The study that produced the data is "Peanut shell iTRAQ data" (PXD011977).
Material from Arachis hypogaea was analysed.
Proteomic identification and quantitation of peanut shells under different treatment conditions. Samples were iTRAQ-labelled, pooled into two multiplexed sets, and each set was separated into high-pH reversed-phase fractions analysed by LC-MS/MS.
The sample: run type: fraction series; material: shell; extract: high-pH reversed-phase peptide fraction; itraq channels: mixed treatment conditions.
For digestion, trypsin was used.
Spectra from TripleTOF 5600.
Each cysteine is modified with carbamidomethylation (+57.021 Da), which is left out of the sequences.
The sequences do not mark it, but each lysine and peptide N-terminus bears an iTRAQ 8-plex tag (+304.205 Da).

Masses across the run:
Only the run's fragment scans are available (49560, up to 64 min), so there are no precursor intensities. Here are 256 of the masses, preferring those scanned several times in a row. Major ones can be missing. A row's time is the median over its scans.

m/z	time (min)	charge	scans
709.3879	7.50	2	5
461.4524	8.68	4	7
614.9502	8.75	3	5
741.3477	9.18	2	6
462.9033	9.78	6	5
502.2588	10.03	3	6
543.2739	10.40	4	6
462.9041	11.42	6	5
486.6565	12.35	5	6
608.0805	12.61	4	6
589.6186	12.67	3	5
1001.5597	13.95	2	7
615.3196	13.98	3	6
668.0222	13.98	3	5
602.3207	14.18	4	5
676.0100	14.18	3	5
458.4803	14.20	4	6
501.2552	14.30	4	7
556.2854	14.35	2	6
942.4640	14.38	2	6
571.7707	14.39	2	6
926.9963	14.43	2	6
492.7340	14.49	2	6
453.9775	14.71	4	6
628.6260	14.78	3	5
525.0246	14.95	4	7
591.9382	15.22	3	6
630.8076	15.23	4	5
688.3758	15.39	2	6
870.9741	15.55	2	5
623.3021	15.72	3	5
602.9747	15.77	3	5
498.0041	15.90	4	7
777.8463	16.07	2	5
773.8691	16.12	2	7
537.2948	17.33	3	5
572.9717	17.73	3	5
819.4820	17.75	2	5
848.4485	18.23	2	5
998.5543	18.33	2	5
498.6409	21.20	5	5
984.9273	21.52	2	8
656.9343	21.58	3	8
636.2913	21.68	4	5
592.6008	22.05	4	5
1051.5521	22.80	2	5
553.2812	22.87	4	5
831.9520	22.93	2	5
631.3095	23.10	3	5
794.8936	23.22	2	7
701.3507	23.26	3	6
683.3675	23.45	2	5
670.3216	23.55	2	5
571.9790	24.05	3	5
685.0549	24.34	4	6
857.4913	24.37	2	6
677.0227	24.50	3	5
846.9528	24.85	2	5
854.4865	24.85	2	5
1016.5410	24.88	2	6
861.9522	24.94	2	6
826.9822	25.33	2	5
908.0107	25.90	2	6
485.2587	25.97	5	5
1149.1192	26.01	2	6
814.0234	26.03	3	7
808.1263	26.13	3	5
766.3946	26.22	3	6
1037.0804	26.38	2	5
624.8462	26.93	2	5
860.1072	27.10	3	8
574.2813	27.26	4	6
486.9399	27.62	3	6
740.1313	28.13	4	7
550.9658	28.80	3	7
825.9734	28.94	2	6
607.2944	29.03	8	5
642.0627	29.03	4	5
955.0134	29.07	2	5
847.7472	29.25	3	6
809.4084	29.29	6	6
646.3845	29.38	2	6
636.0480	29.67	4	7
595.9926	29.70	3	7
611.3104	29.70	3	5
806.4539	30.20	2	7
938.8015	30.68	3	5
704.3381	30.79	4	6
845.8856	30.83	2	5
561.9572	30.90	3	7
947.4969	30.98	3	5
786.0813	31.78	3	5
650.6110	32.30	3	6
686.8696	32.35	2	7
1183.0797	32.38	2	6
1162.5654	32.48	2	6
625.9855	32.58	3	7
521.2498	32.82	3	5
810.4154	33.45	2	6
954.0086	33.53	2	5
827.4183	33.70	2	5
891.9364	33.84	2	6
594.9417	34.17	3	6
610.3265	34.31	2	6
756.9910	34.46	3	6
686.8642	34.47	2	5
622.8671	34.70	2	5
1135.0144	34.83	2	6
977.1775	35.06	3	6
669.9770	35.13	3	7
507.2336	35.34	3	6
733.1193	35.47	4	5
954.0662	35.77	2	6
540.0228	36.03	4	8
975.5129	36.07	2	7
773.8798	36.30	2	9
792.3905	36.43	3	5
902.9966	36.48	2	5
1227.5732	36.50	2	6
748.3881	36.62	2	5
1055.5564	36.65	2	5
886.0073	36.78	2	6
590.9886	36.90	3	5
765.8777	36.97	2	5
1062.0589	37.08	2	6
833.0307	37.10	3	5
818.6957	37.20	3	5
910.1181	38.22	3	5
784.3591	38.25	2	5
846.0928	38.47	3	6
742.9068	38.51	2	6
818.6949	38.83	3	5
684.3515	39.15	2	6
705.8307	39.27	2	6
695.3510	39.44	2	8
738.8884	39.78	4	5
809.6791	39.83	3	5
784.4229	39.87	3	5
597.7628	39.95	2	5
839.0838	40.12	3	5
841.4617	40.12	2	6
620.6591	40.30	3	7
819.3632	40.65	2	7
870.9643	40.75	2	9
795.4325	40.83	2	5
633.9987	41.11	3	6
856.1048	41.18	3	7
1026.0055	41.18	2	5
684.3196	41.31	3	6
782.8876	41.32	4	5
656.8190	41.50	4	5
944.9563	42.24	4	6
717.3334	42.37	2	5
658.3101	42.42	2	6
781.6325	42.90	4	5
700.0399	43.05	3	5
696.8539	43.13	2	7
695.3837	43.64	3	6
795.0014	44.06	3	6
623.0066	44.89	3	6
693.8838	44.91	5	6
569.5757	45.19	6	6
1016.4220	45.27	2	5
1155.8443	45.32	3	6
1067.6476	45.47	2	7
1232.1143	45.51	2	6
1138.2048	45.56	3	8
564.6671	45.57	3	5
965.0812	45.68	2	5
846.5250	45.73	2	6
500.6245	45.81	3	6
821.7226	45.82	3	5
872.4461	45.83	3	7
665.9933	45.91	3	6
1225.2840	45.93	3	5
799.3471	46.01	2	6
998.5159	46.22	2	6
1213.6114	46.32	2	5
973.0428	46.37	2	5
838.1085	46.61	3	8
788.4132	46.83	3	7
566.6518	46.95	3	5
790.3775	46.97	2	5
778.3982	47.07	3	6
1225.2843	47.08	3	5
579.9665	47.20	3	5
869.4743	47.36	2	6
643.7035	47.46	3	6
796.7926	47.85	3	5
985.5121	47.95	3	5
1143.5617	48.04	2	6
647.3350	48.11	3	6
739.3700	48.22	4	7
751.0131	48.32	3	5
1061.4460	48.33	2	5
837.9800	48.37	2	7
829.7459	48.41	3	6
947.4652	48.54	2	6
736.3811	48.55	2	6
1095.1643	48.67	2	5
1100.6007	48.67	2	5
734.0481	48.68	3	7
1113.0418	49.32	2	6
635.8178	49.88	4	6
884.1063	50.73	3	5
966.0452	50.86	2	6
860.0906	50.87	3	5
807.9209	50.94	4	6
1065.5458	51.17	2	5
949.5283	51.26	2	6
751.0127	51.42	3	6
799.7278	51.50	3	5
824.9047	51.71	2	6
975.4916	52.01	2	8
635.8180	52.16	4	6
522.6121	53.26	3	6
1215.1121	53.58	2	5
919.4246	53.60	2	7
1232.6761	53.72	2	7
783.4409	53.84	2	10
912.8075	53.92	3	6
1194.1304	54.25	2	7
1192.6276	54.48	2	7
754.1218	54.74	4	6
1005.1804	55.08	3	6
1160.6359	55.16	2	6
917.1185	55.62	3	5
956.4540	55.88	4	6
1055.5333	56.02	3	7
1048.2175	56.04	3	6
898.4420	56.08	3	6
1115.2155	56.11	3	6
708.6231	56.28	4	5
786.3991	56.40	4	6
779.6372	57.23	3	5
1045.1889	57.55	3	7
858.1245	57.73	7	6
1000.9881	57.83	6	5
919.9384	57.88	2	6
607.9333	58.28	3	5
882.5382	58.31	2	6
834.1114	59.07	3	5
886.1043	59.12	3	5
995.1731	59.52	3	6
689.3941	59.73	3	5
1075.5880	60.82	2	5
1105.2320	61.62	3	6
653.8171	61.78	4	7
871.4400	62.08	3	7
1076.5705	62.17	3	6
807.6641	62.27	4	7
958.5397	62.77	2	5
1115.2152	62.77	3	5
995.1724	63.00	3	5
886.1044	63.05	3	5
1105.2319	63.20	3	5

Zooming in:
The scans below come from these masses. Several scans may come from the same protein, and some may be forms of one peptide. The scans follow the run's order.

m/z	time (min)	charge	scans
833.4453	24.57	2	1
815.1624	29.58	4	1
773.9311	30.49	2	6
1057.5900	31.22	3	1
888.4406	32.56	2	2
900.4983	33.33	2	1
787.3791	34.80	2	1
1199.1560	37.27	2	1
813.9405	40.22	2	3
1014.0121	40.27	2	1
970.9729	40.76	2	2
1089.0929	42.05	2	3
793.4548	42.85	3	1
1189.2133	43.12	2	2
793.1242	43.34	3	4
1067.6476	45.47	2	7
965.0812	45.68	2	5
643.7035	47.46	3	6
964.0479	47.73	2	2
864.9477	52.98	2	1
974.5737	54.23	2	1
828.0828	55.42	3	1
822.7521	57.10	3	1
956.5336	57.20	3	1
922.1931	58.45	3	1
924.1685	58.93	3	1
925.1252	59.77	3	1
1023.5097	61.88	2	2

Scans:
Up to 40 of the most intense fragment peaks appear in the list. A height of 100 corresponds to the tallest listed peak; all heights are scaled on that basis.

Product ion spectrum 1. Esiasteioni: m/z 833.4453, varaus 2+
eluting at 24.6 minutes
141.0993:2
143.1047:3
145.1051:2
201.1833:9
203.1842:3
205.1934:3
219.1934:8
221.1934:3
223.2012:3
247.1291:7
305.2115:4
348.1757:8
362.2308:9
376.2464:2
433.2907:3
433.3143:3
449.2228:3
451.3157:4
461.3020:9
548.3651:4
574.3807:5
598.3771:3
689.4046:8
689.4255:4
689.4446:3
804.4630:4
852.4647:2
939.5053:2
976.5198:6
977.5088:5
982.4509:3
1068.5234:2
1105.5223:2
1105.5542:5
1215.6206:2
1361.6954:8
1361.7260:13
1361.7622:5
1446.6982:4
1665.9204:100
Putative IDs:
1. GVLDYSEFK: confident
Ion assignments: 451.3157 -> y1, 598.3771 -> y2, 977.5088 -> y5, 362.2308 -> b1, 461.3020 -> b2, 574.3807 -> b3, 689.4046 -> b4, 852.4647 -> b5, 939.5053 -> b6, 1068.5234 -> b7, 1215.6206 -> b8, 433.3143 -> a2, 1665.9204 -> p, 305.2115 -> tag ion

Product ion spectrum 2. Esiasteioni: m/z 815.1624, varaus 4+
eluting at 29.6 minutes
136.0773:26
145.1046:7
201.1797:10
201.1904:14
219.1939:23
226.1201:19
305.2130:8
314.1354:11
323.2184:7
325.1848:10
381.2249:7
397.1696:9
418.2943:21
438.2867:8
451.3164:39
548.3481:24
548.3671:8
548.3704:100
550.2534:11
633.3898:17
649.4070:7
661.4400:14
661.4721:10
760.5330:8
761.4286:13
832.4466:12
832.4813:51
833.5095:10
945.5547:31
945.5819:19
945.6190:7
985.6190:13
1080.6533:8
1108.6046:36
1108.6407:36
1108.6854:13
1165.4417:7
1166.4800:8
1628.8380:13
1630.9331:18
Putative IDs:
1. ISQQALYPDTTYGVDSGGDPQVIPK: fairly confident
Ion assignments: 451.3164 -> y1, 548.3704 -> y2, 661.4400 -> y3, 760.5330 -> y4, 985.6190 -> y6, 418.2943 -> b1, 633.3898 -> b3, 761.4286 -> b4, 832.4813 -> b5, 945.5547 -> b6, 1108.6407 -> b7, 226.1201 -> internal-PQ, 314.1354 -> internal-PDT, 325.1848 -> internal-PQV, 136.0773 -> immonium Y, 305.2130 -> tag ion

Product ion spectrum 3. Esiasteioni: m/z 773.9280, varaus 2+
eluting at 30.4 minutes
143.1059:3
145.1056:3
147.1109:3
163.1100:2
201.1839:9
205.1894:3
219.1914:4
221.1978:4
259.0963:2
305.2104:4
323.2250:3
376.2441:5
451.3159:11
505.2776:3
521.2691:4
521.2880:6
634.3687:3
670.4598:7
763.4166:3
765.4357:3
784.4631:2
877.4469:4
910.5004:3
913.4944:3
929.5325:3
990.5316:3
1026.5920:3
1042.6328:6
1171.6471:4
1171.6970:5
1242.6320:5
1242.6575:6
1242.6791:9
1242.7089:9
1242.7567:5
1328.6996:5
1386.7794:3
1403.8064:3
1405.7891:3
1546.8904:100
Putative IDs:
1. TDLEFWK: fairly confident
Ion assignments: 451.3159 -> y1, 784.4631 -> y3, 913.4944 -> y4, 1026.5920 -> y5, 521.2880 -> b2, 634.3687 -> b3, 763.4166 -> b4, 505.2776 -> y5-NH3^2+, 765.4357 -> p-NH3^2+, 305.2104 -> tag ion

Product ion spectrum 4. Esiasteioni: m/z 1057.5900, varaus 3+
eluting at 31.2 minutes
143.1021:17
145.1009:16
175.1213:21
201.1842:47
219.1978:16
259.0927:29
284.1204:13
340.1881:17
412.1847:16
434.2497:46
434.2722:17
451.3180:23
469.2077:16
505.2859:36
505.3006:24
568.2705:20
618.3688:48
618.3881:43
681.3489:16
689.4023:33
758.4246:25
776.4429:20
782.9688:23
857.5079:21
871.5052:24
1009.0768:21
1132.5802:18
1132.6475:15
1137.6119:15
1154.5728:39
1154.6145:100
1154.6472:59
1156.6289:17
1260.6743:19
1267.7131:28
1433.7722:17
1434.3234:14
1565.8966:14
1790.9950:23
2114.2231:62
Putative IDs:
1. EALASVEQKPEIIPGEQGVIEVAR: confident
Ion assignments: 175.1213 -> y1, 871.5052 -> y8, 1154.6145 -> y11, 1267.7131 -> y12, 434.2497 -> b1, 505.2859 -> b2, 618.3688 -> b3, 689.4023 -> b4, 776.4429 -> b5, 1132.6475 -> b8, 782.9688 -> b9^2+, 1790.9950 -> b11, 1009.0768 -> b13^2+, 2114.2231 -> b14, 1137.6119 -> y11-NH3, 758.4246 -> b5-H2O, 857.5079 -> b6-H2O, 284.1204 -> internal-PGE, 340.1881 -> internal-PEI, 412.1847 -> internal-PGEQ, 469.2077 -> internal-PGEQG, 568.2705 -> internal-PGEQGV

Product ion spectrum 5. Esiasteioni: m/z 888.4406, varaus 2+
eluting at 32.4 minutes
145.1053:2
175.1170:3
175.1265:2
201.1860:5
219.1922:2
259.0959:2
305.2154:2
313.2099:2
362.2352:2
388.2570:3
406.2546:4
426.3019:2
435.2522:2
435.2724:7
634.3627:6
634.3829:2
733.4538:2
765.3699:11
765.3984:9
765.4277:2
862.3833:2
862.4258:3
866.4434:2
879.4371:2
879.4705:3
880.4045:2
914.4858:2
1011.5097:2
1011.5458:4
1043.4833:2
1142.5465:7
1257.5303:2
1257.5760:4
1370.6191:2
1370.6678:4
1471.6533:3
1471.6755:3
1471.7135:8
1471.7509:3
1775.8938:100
Putative IDs:
1. TLDVYDGTGDFLR: confident
Ion assignments: 175.1170 -> y1, 435.2724 -> y3, 765.3984 -> y7, 880.4045 -> y8, 1043.4833 -> y9, 1142.5465 -> y10, 1257.5760 -> y11, 1370.6678 -> y12, 406.2546 -> b1, 634.3627 -> b3, 733.4538 -> b4, 1011.5458 -> b6, 862.4258 -> y8-H2O, 879.4705 -> p-H2O^2+, 1775.8938 -> p, 305.2154 -> tag ion

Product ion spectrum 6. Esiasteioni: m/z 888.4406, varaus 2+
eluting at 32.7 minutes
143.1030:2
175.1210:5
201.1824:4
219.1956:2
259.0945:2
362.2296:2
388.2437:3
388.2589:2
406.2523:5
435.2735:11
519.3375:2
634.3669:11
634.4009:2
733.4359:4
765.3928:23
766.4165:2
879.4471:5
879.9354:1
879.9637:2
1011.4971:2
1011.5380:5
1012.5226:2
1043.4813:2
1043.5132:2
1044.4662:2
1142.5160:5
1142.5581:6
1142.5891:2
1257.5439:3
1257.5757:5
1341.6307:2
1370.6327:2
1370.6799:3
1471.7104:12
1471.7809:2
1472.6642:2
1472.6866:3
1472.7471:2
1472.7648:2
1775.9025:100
Same precursor as scan 5 and at about the same time. Recurring here: that scan's b6, y1, y3, y7, y9, y10, y11 and y12.
Putative IDs:
1. TLDVYDGTGDFLR: confident
Ion assignments: 175.1210 -> y1, 435.2735 -> y3, 765.3928 -> y7, 1043.4813 -> y9, 1142.5581 -> y10, 1257.5757 -> y11, 1370.6799 -> y12, 406.2523 -> b1, 519.3375 -> b2, 634.3669 -> b3, 733.4359 -> b4, 1011.5380 -> b6, 1341.6307 -> b10, 879.4471 -> p-H2O^2+, 879.9354 -> p-NH3^2+, 1775.9025 -> p, 879.9637 -> p-H2O^2+ isotope

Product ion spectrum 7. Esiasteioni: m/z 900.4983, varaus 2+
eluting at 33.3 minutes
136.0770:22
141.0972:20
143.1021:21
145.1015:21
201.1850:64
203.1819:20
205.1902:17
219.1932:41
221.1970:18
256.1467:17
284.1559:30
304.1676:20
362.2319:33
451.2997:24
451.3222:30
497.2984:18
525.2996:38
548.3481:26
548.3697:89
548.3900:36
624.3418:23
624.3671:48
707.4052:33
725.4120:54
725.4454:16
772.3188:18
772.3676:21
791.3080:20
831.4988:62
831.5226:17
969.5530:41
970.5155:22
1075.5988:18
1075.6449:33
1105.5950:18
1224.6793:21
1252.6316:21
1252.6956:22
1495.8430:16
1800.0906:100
Putative IDs:
1. GYVTPFPWPK: confident
Ion assignments: 451.3222 -> y1, 548.3697 -> y2, 831.4988 -> y4, 1075.6449 -> y6, 362.2319 -> b1, 525.2996 -> b2, 624.3671 -> b3, 725.4120 -> b4, 969.5530 -> b6, 1252.6956 -> b8, 707.4052 -> b4-H2O, 497.2984 -> a2, 1224.6793 -> a8, 136.0770 -> immonium Y

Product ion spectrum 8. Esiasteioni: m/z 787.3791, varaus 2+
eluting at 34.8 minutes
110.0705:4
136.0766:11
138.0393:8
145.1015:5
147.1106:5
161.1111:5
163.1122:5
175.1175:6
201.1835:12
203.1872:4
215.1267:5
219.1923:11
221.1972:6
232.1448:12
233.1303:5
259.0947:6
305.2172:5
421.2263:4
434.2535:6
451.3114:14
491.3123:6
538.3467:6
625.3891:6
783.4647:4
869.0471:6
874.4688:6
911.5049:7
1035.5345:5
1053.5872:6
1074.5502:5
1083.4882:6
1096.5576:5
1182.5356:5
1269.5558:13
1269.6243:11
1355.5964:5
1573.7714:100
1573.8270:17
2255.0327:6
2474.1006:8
Putative IDs:
1. SVMESLFEDGR: fairly confident
Ion assignments: 175.1175 -> y1, 232.1448 -> y2, 1083.4882 -> y9, 1182.5356 -> y10, 491.3123 -> b2, 1573.7714 -> p, 305.2172 -> tag ion

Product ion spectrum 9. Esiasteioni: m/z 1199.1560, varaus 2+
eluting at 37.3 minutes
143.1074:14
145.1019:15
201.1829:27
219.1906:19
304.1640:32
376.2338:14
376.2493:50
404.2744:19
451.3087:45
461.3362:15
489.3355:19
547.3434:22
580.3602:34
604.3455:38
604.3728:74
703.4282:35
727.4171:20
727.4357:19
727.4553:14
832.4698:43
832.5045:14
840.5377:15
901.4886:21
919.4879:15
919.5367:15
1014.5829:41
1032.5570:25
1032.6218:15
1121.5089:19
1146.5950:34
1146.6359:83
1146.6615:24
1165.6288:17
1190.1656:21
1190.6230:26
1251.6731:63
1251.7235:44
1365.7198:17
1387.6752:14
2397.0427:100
Putative IDs:
1. ALDVESLNPGEQIFEK: confident
Ion assignments: 451.3087 -> y1, 580.3602 -> y2, 727.4357 -> y3, 840.5377 -> y4, 1251.6731 -> y8, 1365.7198 -> y9, 376.2493 -> b1, 489.3355 -> b2, 604.3728 -> b3, 703.4282 -> b4, 832.4698 -> b5, 919.4879 -> b6, 1032.5570 -> b7, 1146.6359 -> b8, 901.4886 -> b6-H2O, 1014.5829 -> b7-H2O, 461.3362 -> a2, 1190.1656 -> p-H2O^2+, 1190.6230 -> p-NH3^2+

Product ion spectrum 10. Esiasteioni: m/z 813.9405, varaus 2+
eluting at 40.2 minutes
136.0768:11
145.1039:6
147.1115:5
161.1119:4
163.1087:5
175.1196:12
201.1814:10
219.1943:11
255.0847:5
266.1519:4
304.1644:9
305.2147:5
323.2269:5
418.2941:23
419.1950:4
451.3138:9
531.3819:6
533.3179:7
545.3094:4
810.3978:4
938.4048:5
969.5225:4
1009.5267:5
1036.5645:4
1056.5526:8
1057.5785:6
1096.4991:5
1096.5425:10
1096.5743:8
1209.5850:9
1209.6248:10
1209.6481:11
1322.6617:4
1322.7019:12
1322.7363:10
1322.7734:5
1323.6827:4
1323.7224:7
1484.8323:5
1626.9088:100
Putative IDs:
1. LISGMYLGEIAR: confident
Ion assignments: 175.1196 -> y1, 545.3094 -> y5, 1009.5267 -> y9, 1096.5425 -> y10, 1209.6248 -> y11, 418.2941 -> b1, 531.3819 -> b2, 969.5225 -> b6, 1626.9088 -> p, 136.0768 -> immonium Y, 305.2147 -> tag ion

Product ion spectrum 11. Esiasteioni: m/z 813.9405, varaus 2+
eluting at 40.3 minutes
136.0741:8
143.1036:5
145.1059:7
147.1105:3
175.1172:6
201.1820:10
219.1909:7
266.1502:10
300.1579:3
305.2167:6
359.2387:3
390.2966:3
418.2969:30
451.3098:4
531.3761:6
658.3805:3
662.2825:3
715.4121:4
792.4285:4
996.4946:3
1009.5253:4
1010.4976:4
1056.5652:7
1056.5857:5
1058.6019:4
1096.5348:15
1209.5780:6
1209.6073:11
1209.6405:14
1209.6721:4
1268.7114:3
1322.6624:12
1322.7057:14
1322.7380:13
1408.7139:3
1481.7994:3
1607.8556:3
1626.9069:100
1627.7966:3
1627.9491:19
The same precursor as scan 10 and at about the same time. Shared peaks include that scan's b1, b2, y1, y9, y10 and y11.
Putative IDs:
1. LISGMYLGEIAR: confident
Ion assignments: 175.1172 -> y1, 359.2387 -> y3, 658.3805 -> y6, 1009.5253 -> y9, 1096.5348 -> y10, 1209.6405 -> y11, 418.2969 -> b1, 531.3761 -> b2, 1268.7114 -> b9, 390.2966 -> a1, 1626.9069 -> p, 300.1579 -> internal-LGE, 136.0741 -> immonium Y, 305.2167 -> tag ion

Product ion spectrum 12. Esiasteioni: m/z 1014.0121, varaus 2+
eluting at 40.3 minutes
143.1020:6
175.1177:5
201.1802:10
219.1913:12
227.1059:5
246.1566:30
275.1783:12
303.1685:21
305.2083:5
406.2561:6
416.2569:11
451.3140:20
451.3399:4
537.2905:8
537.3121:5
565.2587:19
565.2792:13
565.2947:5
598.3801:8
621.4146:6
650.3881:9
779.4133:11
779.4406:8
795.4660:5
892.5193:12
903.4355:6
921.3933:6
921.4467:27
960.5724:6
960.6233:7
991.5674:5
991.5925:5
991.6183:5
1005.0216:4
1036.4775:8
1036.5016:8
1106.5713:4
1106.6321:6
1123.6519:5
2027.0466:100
Putative IDs:
1. TMLEIVN(+0.98)QLDGFDAR: confident
Ion assignments: 175.1177 -> y1, 246.1566 -> y2, 565.2792 -> y5, 921.4467 -> y8, 1036.4775 -> y9, 406.2561 -> b1, 537.2905 -> b2, 650.3881 -> b3, 779.4406 -> b4, 892.5193 -> b5, 991.5674 -> b6, 1106.6321 -> b7, 903.4355 -> y8-H2O, 1005.0216 -> p-H2O^2+, 2027.0466 -> p

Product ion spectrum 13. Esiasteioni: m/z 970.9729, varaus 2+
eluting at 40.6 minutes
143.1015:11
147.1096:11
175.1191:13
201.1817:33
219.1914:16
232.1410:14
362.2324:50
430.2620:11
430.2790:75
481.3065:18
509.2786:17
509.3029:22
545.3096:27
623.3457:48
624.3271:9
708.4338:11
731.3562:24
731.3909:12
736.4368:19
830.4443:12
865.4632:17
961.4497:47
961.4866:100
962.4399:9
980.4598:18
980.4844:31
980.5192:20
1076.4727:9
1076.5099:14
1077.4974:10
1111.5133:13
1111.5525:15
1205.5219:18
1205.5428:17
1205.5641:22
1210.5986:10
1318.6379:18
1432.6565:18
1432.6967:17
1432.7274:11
Putative IDs:
1. GFNIEDMVGEDVVGR: confident
Ion assignments: 175.1191 -> y1, 232.1410 -> y2, 430.2790 -> y4, 545.3096 -> y5, 731.3562 -> y7, 830.4443 -> y8, 961.4866 -> y9, 1076.5099 -> y10, 1205.5428 -> y11, 1318.6379 -> y12, 1432.6565 -> y13, 362.2324 -> b1, 509.3029 -> b2, 623.3457 -> b3, 736.4368 -> b4, 865.4632 -> b5, 980.4844 -> b6, 1111.5525 -> b7, 1210.5986 -> b8, 481.3065 -> a2, 708.4338 -> a4, 962.4399 -> p-NH3^2+, 1077.4974 -> y10 isotope

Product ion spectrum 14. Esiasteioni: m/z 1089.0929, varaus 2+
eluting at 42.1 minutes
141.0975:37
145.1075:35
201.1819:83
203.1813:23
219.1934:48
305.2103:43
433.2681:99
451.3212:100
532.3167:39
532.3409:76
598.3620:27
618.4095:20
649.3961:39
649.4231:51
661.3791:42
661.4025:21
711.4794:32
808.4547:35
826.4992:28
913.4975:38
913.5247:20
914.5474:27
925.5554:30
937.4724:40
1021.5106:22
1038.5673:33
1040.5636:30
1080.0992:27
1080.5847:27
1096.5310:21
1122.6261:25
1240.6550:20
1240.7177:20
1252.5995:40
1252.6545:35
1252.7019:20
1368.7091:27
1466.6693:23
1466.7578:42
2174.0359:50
Putative IDs:
1. QVEFETVDVDLFK: confident
Ion assignments: 451.3212 -> y1, 711.4794 -> y3, 826.4992 -> y4, 925.5554 -> y5, 1040.5636 -> y6, 1240.7177 -> y8, 433.2681 -> b1, 532.3409 -> b2, 661.3791 -> b3, 808.4547 -> b4, 937.4724 -> b5, 1038.5673 -> b6, 1252.6545 -> b8, 1466.7578 -> b10, 1122.6261 -> y7-NH3, 1021.5106 -> b6-NH3, 1080.0992 -> p-H2O^2+, 1080.5847 -> p-NH3^2+, 305.2103 -> tag ion

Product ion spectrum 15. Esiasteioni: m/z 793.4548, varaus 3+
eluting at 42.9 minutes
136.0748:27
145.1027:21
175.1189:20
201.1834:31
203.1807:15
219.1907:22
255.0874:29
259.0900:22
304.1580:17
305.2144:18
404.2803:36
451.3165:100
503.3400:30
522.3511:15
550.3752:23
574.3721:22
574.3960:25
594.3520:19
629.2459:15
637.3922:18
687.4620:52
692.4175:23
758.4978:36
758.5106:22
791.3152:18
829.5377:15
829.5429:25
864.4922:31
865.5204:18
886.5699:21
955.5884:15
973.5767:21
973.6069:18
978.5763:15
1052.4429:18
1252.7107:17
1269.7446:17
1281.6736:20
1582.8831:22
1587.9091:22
Putative IDs:
1. VVALAAGSNVTLLADQ(+0.98)VK: leaning
2. VVALAAGSNVTLLADQVK selected as M+1: doubtful
3. VVALAAGSN(+0.98)VTLLADQVK: doubtful
Ion assignments (best match): 451.3165 -> y1, 550.3752 -> y2, 865.5204 -> y5, 978.5763 -> y6, 404.2803 -> b1, 503.3400 -> b2, 574.3960 -> b3, 687.4620 -> b4, 758.5106 -> b5, 829.5429 -> b6, 886.5699 -> b7, 973.6069 -> b8, 637.3922 -> y9-H2O^2+, 955.5884 -> b8-H2O, 1269.7446 -> b11-H2O, 305.2144 -> tag ion

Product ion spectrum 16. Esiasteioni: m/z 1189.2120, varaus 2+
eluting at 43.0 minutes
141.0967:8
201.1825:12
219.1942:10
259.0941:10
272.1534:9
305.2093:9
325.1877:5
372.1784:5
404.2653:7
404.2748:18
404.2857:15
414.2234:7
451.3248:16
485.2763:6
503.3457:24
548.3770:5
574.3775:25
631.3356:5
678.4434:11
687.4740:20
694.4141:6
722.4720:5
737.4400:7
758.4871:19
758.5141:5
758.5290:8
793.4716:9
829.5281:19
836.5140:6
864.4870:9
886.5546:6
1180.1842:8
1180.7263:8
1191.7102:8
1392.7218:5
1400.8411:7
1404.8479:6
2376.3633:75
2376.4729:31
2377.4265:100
Putative IDs:
1. VVALAAGSNVTLLADQVK: confident
Ion assignments: 451.3248 -> y1, 678.4434 -> y3, 793.4716 -> y4, 864.4870 -> y5, 1191.7102 -> y8, 1404.8479 -> y10, 404.2857 -> b1, 503.3457 -> b2, 574.3775 -> b3, 687.4740 -> b4, 758.5141 -> b5, 829.5281 -> b6, 886.5546 -> b7, 1400.8411 -> b12, 694.4141 -> y10-NH3^2+, 737.4400 -> y11-H2O^2+, 1180.1842 -> p-H2O^2+, 1180.7263 -> p-NH3^2+, 2377.4265 -> p, 305.2093 -> tag ion

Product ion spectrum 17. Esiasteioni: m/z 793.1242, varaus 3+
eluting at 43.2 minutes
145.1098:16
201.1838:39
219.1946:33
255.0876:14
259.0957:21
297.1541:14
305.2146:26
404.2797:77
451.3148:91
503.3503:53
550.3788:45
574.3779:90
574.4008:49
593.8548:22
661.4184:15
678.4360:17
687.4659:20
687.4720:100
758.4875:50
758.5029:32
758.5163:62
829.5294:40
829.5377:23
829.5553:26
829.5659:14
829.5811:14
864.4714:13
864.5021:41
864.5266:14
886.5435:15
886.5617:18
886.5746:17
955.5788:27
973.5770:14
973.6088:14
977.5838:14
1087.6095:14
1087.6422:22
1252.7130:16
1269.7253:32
Same neutral mass as scan 16, at another charge and at about the same time. Recurring here: that scan's b3, b4, b5, b6, b7, y1, y3 and y5.
Putative IDs:
1. VVALAAGSNVTLLADQVK: confident
Ion assignments: 451.3148 -> y1, 550.3788 -> y2, 678.4360 -> y3, 864.5021 -> y5, 977.5838 -> y6, 404.2797 -> b1, 503.3503 -> b2, 574.3779 -> b3, 687.4720 -> b4, 758.5029 -> b5, 829.5377 -> b6, 886.5617 -> b7, 973.6088 -> b8, 1087.6422 -> b9, 661.4184 -> y3-NH3, 955.5788 -> b8-H2O, 1269.7253 -> b11-H2O, 305.2146 -> tag ion

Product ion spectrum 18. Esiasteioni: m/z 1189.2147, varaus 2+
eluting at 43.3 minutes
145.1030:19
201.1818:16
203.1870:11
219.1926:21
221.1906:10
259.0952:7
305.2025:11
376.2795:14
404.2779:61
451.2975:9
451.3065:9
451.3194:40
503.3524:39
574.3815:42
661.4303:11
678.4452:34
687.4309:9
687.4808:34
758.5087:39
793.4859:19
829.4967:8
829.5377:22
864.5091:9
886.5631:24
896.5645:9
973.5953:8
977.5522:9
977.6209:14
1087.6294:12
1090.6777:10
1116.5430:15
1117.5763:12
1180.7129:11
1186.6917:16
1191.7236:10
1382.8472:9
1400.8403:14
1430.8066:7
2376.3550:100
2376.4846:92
Same precursor as scan 16 and at about the same time. Recurring here: scan 16's b5, b6, b7, b12, y1, y3, y4 and y8.
Putative IDs:
1. VVALAAGSNVTLLADQVK: confident
Ion assignments: 451.3194 -> y1, 678.4452 -> y3, 793.4859 -> y4, 864.5091 -> y5, 977.6209 -> y6, 1090.6777 -> y7, 1191.7236 -> y8, 404.2779 -> b1, 503.3524 -> b2, 574.3815 -> b3, 687.4808 -> b4, 758.5087 -> b5, 829.5377 -> b6, 886.5631 -> b7, 973.5953 -> b8, 1087.6294 -> b9, 1186.6917 -> b10, 1400.8403 -> b12, 661.4303 -> y3-NH3, 1382.8472 -> b12-H2O, 376.2795 -> a1, 1180.7129 -> p-NH3^2+

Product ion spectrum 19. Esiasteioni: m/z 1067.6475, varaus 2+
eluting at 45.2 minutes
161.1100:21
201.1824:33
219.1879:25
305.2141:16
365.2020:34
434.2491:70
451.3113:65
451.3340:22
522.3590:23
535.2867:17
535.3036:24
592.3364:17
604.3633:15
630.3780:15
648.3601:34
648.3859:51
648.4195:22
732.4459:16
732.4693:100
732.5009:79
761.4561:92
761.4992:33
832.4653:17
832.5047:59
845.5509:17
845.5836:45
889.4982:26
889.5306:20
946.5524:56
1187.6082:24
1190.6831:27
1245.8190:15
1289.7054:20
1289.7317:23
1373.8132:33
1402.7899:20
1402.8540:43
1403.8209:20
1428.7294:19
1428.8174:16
Putative IDs:
1. ETLIAGGPFVLPLAK: confident
Ion assignments: 451.3113 -> y1, 522.3590 -> y2, 732.5009 -> y4, 845.5836 -> y5, 1245.8190 -> y9, 1373.8132 -> y11, 434.2491 -> b1, 535.3036 -> b2, 648.3859 -> b3, 761.4561 -> b4, 832.5047 -> b5, 889.5306 -> b6, 946.5524 -> b7, 1190.6831 -> b9, 1289.7317 -> b10, 1402.8540 -> b11, 630.3780 -> b3-H2O, 305.2141 -> tag ion

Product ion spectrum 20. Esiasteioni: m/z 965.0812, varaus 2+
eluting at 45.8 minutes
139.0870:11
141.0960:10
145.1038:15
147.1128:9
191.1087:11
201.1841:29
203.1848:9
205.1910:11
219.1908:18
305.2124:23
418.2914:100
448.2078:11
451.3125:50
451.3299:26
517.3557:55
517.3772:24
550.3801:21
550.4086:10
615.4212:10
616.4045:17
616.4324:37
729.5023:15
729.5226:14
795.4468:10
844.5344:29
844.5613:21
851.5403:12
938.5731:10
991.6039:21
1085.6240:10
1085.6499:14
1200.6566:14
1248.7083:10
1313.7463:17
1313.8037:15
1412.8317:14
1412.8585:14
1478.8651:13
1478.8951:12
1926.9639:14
Putative IDs:
1. IVVLDFSSTLVK: confident
Ion assignments: 451.3125 -> y1, 550.3801 -> y2, 851.5403 -> y5, 938.5731 -> y6, 1085.6499 -> y7, 1200.6566 -> y8, 1313.7463 -> y9, 1412.8317 -> y10, 418.2914 -> b1, 517.3557 -> b2, 616.4324 -> b3, 729.5023 -> b4, 844.5344 -> b5, 991.6039 -> b6, 1478.8651 -> b11, 1248.7083 -> b9-H2O, 305.2124 -> tag ion

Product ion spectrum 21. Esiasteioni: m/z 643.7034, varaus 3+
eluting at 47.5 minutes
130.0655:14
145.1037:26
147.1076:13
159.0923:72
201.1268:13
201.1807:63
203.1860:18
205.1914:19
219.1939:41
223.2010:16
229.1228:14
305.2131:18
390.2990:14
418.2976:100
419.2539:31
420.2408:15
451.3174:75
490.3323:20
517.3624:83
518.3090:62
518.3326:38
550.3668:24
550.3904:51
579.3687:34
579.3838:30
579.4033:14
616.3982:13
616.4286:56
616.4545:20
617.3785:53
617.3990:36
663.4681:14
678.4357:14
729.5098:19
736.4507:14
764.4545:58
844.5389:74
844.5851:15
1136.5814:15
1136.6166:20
Putative IDs:
1. GGVVFWADLVGAK selected as M+2: confident
Ion assignments: 451.3174 -> y1, 579.3838 -> y3, 678.4357 -> y4, 419.2539 -> b2, 518.3326 -> b3, 617.3990 -> b4, 764.4545 -> b5, 1136.6166 -> b8, 490.3323 -> a3, 159.0923 -> immonium W, 305.2131 -> tag ion

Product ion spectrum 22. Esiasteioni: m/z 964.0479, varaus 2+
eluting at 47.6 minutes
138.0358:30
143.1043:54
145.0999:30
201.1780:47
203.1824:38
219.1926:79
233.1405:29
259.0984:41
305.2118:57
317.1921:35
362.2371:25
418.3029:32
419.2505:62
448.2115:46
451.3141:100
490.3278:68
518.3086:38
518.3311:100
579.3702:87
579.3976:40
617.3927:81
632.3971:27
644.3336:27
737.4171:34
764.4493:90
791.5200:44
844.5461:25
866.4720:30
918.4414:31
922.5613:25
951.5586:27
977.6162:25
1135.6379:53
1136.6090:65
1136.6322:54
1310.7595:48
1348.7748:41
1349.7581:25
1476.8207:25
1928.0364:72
Putative IDs:
1. GGVVFWADLVGAK: confident
Ion assignments: 451.3141 -> y1, 579.3702 -> y3, 791.5200 -> y5, 977.6162 -> y7, 1310.7595 -> y9, 362.2371 -> b1, 419.2505 -> b2, 518.3311 -> b3, 617.3927 -> b4, 764.4493 -> b5, 1136.6090 -> b8, 1348.7748 -> b10, 1476.8207 -> b12, 490.3278 -> a3, 305.2118 -> tag ion, 1349.7581 -> b10 isotope

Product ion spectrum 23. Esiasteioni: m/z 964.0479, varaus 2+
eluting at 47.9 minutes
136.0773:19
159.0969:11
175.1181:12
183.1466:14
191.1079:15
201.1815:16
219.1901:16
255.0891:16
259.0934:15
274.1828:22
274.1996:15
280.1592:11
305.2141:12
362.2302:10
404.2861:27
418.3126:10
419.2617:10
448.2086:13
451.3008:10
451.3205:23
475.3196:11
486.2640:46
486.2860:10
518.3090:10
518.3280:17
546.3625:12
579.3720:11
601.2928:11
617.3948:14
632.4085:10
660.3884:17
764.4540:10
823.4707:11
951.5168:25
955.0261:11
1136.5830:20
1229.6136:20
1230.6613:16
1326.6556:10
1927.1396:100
Same precursor as scan 22 and at about the same time. Recurring here: scan 22's b1, b2, b3, b4, b5, y1 and y3.
Putative IDs:
1. GGVVFWADLVGAK: confident
Ion assignments: 451.3205 -> y1, 579.3720 -> y3, 362.2302 -> b1, 419.2617 -> b2, 518.3280 -> b3, 617.3948 -> b4, 764.4540 -> b5, 1136.5830 -> b8, 955.0261 -> p-H2O^2+, 1927.1396 -> p, 305.2141 -> tag ion

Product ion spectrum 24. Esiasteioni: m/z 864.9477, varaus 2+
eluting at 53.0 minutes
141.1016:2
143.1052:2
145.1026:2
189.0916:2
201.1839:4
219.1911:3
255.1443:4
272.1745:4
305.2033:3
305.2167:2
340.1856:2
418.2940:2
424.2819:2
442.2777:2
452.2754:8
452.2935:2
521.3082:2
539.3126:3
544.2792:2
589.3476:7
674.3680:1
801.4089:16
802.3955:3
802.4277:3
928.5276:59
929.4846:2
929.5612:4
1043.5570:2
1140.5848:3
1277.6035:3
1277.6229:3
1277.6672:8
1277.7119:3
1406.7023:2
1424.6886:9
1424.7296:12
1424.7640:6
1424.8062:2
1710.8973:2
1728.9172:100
Putative IDs:
1. FSFDPLEFGIPR: confident
Ion assignments: 272.1745 -> y2, 442.2777 -> y4, 589.3476 -> y5, 928.5276 -> y8, 1043.5570 -> y9, 1277.6672 -> y11, 452.2754 -> b1, 539.3126 -> b2, 801.4089 -> b4, 1140.5848 -> b7, 255.1443 -> y2-NH3, 521.3082 -> b2-H2O, 424.2819 -> a1, 1728.9172 -> p, 340.1856 -> internal-PLE, 544.2792 -> internal-PLEFG, 305.2167 -> tag ion

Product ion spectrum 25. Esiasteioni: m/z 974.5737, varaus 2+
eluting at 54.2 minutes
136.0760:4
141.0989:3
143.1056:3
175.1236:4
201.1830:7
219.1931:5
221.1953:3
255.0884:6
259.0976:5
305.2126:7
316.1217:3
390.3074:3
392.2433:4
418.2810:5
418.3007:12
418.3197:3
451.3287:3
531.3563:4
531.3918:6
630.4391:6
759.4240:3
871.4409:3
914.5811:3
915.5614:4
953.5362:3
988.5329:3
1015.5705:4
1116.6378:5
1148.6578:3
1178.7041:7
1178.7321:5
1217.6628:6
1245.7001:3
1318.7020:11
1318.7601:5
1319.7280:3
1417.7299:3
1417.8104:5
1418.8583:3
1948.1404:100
Putative IDs:
1. LLVTTSDLTGIIIER: confident
Ion assignments: 175.1236 -> y1, 914.5811 -> y8, 1116.6378 -> y10, 1217.6628 -> y11, 1318.7020 -> y12, 1417.8104 -> y13, 418.3007 -> b1, 531.3918 -> b2, 630.4391 -> b3, 1418.8583 -> b11, 392.2433 -> y7-H2O^2+, 390.3074 -> a1, 305.2126 -> tag ion

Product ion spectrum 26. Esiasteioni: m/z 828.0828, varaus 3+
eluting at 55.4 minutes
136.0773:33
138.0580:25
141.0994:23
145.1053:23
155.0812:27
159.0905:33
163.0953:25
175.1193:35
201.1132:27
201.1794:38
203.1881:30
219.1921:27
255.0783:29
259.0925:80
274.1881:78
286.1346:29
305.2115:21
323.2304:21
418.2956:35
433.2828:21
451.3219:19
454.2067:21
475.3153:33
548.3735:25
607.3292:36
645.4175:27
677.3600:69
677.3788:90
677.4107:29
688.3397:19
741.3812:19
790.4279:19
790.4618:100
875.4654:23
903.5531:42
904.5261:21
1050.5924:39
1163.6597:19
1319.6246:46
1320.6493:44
Putative IDs:
1. GISDIIM(+15.99)IPGMVNVDFADVR: fairly confident
Ion assignments: 175.1193 -> y1, 274.1881 -> y2, 607.3292 -> y5, 1319.6246 -> y12, 475.3153 -> b2, 677.3788 -> b4, 790.4618 -> b5, 903.5531 -> b6, 1050.5924 -> b7, 1163.6597 -> b8, 305.2115 -> tag ion, 1320.6493 -> y12 isotope

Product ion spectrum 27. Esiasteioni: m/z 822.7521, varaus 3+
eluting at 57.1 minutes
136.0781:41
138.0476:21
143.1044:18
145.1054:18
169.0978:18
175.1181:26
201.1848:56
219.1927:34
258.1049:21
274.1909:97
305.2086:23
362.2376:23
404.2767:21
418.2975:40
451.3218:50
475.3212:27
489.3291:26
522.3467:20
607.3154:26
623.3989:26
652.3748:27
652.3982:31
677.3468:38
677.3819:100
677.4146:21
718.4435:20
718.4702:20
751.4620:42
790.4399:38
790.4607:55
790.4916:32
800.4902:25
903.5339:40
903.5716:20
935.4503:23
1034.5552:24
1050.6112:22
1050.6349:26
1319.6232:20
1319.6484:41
Compared with scan 26, this peptide measures about 15.99 Da lighter. The peaks in common include scan 26's b2, b4, b5, b6, y1, y2, y5 and y12.
Putative IDs:
1. GISDIIMIPGMVNVDFADVR: confident
Ion assignments: 175.1181 -> y1, 274.1909 -> y2, 607.3154 -> y5, 935.4503 -> y8, 1319.6484 -> y12, 362.2376 -> b1, 475.3212 -> b2, 677.3819 -> b4, 790.4607 -> b5, 903.5339 -> b6, 1034.5552 -> b7, 305.2086 -> tag ion
Likely co-fragmented peptide: LAYVALDYEQELETAK/3 at m/z 822.10, with 451.3218 -> y1, 489.3291 -> b2, 522.3467 -> y2, 623.3989 -> y3, 652.3982 -> b3, 751.4620 -> b4, 1050.6112 -> b7

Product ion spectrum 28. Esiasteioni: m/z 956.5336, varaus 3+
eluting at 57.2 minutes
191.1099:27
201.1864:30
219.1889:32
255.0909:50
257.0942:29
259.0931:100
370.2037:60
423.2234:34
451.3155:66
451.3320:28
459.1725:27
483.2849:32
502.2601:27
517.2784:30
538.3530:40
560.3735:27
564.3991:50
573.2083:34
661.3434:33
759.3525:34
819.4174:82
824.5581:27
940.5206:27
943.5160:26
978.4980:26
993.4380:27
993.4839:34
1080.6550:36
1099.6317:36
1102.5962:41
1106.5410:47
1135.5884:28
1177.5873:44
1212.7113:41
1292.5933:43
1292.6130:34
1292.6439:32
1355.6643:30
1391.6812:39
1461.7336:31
Putative IDs:
1. IAAPGSQLGLPELTLGIIPGFGGTQR: tentative
Ion assignments: 819.4174 -> y8, 1102.5962 -> y11, 560.3735 -> b3, 1099.6317 -> b9, 1212.7113 -> b10

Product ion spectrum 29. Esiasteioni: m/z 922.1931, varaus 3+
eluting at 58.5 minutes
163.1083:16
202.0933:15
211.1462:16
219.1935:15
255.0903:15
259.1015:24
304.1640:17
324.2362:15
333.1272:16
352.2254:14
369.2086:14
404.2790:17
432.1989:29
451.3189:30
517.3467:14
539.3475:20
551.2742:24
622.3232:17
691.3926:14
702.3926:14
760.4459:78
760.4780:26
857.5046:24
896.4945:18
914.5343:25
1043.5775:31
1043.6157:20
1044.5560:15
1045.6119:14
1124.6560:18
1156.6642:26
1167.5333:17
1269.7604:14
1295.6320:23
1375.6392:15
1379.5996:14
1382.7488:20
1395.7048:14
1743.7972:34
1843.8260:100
Putative IDs:
1. VLGGEPGPIADAIILN(+0.98)AAAALLVSGR selected as M+1: fairly confident
Ion assignments: 1043.5775 -> y11, 1156.6642 -> y12, 404.2790 -> b1, 760.4459 -> b5, 857.5046 -> b6, 1124.6560 -> b9, 551.2742 -> internal-PGPIAD

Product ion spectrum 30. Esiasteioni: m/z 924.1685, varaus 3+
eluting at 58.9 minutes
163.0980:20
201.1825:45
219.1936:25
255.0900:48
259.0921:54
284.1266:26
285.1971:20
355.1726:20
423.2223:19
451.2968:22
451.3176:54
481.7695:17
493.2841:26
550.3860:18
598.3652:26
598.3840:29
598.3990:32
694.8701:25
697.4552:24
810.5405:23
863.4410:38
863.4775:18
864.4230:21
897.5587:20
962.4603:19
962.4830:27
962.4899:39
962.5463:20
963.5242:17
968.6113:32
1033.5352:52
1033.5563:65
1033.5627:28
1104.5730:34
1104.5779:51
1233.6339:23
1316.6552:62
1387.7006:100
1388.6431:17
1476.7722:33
Putative IDs:
1. STPGSEVAAETAAALAAASLVFK: confident
Ion assignments: 451.3176 -> y1, 598.3840 -> y2, 697.4552 -> y3, 810.5405 -> y4, 897.5587 -> y5, 968.6113 -> y6, 493.2841 -> b2, 863.4410 -> b6, 962.4899 -> b7, 1033.5563 -> b8, 1104.5779 -> b9, 1233.6339 -> b10, 1476.7722 -> b13, 1316.6552 -> b11-H2O, 1387.7006 -> b12-H2O

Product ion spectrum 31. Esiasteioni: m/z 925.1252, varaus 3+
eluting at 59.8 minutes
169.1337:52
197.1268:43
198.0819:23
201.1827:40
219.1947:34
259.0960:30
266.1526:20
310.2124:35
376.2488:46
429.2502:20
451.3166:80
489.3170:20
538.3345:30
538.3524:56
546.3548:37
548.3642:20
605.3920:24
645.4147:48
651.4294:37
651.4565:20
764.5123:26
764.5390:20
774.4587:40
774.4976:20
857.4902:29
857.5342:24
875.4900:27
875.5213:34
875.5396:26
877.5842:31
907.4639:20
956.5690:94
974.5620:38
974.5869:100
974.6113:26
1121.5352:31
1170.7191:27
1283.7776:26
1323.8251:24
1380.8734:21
Putative IDs:
1. DMDQLVDVISSWMASNAGPK selected as M+1: tentative
2. DMDQLVDVISSWMASN(+0.98)AGPK: doubtful
Ion assignments (best match): 451.3166 -> y1, 548.3642 -> y2, 605.3920 -> y3, 907.4639 -> b5, 1121.5352 -> b7

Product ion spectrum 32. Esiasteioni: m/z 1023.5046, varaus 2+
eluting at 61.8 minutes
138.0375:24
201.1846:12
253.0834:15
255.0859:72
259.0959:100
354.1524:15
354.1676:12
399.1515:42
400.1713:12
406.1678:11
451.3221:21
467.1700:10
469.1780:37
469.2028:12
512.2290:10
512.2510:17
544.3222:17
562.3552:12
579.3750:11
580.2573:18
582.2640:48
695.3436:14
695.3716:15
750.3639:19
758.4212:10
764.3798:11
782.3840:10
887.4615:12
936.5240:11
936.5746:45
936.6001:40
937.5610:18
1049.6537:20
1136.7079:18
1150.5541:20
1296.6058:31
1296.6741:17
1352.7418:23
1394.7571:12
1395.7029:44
Putative IDs:
1. ACIVFFDEVDAIGGAR selected as M+2: fairly confident
Ion assignments: 544.3222 -> y6, 758.4212 -> y8, 887.4615 -> y9, 1296.6058 -> y12, 1395.7029 -> y13

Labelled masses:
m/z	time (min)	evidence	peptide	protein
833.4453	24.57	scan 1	GVLDYSEFK	Uncharacterized protein (A0A445D2J9)
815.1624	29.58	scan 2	ISQQALYPDTTYGVDSGGDPQVIPK	Peptidase M16C associated domain-containing protein (A0A445BKQ6)
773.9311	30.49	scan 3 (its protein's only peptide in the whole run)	TDLEFWK	Sugar phosphate transporter domain-containing protein (A0A445C3L2) (rests on one peptide)
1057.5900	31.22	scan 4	EALASVEQKPEIIPGEQGVIEVAR	1-deoxy-D-xylulose-5-phosphate reductoisomerase (A0A445EQ23)
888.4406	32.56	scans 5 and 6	TLDVYDGTGDFLR	Peptidase M16C associated domain-containing protein (A0A445BKQ6)
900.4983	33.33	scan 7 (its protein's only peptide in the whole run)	GYVTPFPWPK	Methyltransferase (A0A444ZUP3) (rests on one peptide)
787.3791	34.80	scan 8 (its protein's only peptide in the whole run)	SVMESLFEDGR	Pentatricopeptide repeat-containing protein (A0A444XKH5) (rests on one peptide)
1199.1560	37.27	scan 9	ALDVESLNPGEQIFEK	Phosphotransferase (A0A444YZK1)
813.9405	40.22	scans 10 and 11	LISGMYLGEIAR	Phosphotransferase (A0A444YZK1)
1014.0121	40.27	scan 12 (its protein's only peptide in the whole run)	TMLEIVN(+0.98)QLDGFDAR	AAA+ ATPase domain-containing protein (A0A445ACR5) (rests on one peptide)
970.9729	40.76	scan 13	GFNIEDMVGEDVVGR	Phosphotransferase (A0A444YZK1)
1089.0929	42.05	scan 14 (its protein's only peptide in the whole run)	QVEFETVDVDLFK	glutathione transferase (A0A444WZJ4) (rests on one peptide)
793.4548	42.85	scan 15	VVALAAGSNVTLLADQ(+0.98)VK (modification uncertain)	1-deoxy-D-xylulose-5-phosphate reductoisomerase (A0A445EQ23)
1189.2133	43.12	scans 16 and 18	VVALAAGSNVTLLADQVK	1-deoxy-D-xylulose-5-phosphate reductoisomerase (A0A445EQ23)
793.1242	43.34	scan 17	VVALAAGSNVTLLADQVK	1-deoxy-D-xylulose-5-phosphate reductoisomerase (A0A445EQ23)
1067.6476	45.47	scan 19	ETLIAGGPFVLPLAK	1-deoxy-D-xylulose-5-phosphate reductoisomerase (A0A445EQ23)
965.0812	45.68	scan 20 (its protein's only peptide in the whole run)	IVVLDFSSTLVK	Stress-response A/B barrel domain-containing protein (A0A444Y7G3) (rests on one peptide)
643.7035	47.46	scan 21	GGVVFWADLVGAK selected as M+2	Uncharacterized protein (A0A445D2J9)
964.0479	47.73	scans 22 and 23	GGVVFWADLVGAK	Uncharacterized protein (A0A445D2J9)
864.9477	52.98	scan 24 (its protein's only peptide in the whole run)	FSFDPLEFGIPR	anthranilate phosphoribosyltransferase (A0A444WWP2) (rests on one peptide)
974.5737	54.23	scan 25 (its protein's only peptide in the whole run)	LLVTTSDLTGIIIER	Protein VACUOLELESS1 (A0A444WZQ0) (rests on one peptide)
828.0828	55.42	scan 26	GISDIIM(+15.99)IPGMVNVDFADVR	Uncharacterized protein (A0A445E7R6)
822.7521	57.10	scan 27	GISDIIMIPGMVNVDFADVR	Uncharacterized protein (A0A445E7R6)
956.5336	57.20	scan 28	IAAPGSQLGLPELTLGIIPGFGGTQR (uncertain)	Uncharacterized protein (A0A445D2J9), if the peptide is right
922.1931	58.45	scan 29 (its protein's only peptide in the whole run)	VLGGEPGPIADAIILN(+0.98)AAAALLVSGR selected as M+1	anthranilate phosphoribosyltransferase (A0A444WWP2) (rests on one peptide)
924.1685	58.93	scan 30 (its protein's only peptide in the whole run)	STPGSEVAAETAAALAAASLVFK	Endoglucanase (A0A444YIH4) (rests on one peptide)
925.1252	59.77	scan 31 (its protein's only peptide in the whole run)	DMDQLVDVISSWMASNAGPK selected as M+1 (uncertain)	Uncharacterized protein (A0A445ALZ0), if the peptide is right (rests on one peptide)
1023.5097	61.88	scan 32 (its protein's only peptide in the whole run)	ACIVFFDEVDAIGGAR selected as M+2	AAA+ ATPase domain-containing protein (A0A445ACR5) (rests on one peptide)

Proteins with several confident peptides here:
- Scans 1, 21, 22 and 23: 2 peptides of Uncharacterized protein (Ahy_A05g023187, A0A445D2J9). These scans cover residues 385-393 and 672-684 of its 731 residues. Scan 28 may belong here too.
- Scans 2, 5 and 6: 2 peptides of Peptidase M16C associated domain-containing protein (Ahy_A09g044769, A0A445BKQ6). These scans cover residues 283-307 and 971-983 of its 1086 residues.
- Scans 4, 15, 16, 17, 18 and 19: 3 peptides of 1-deoxy-D-xylulose-5-phosphate reductoisomerase (Ahy_A01g001970, A0A445EQ23). These scans cover residues 105-122, 142-165 and 201-215 of its 473 residues.
- Scans 9, 10, 11 and 13: 3 peptides of Phosphotransferase (Ahy_B05g074721, A0A444YZK1). These scans cover residues 194-208 and 299-326 of its 496 residues.
- Scans 12 and 32: 2 peptides of AAA+ ATPase domain-containing protein (Ahy_B02g057759, A0A445ACR5). These scans cover residues 302-317 and 331-345 of its 466 residues.
- Scans 24 and 29: 2 peptides of anthranilate phosphoribosyltransferase (Ahy_B10g100416, A0A444WWP2). These scans cover residues 311-322 and 343-368 of its 409 residues.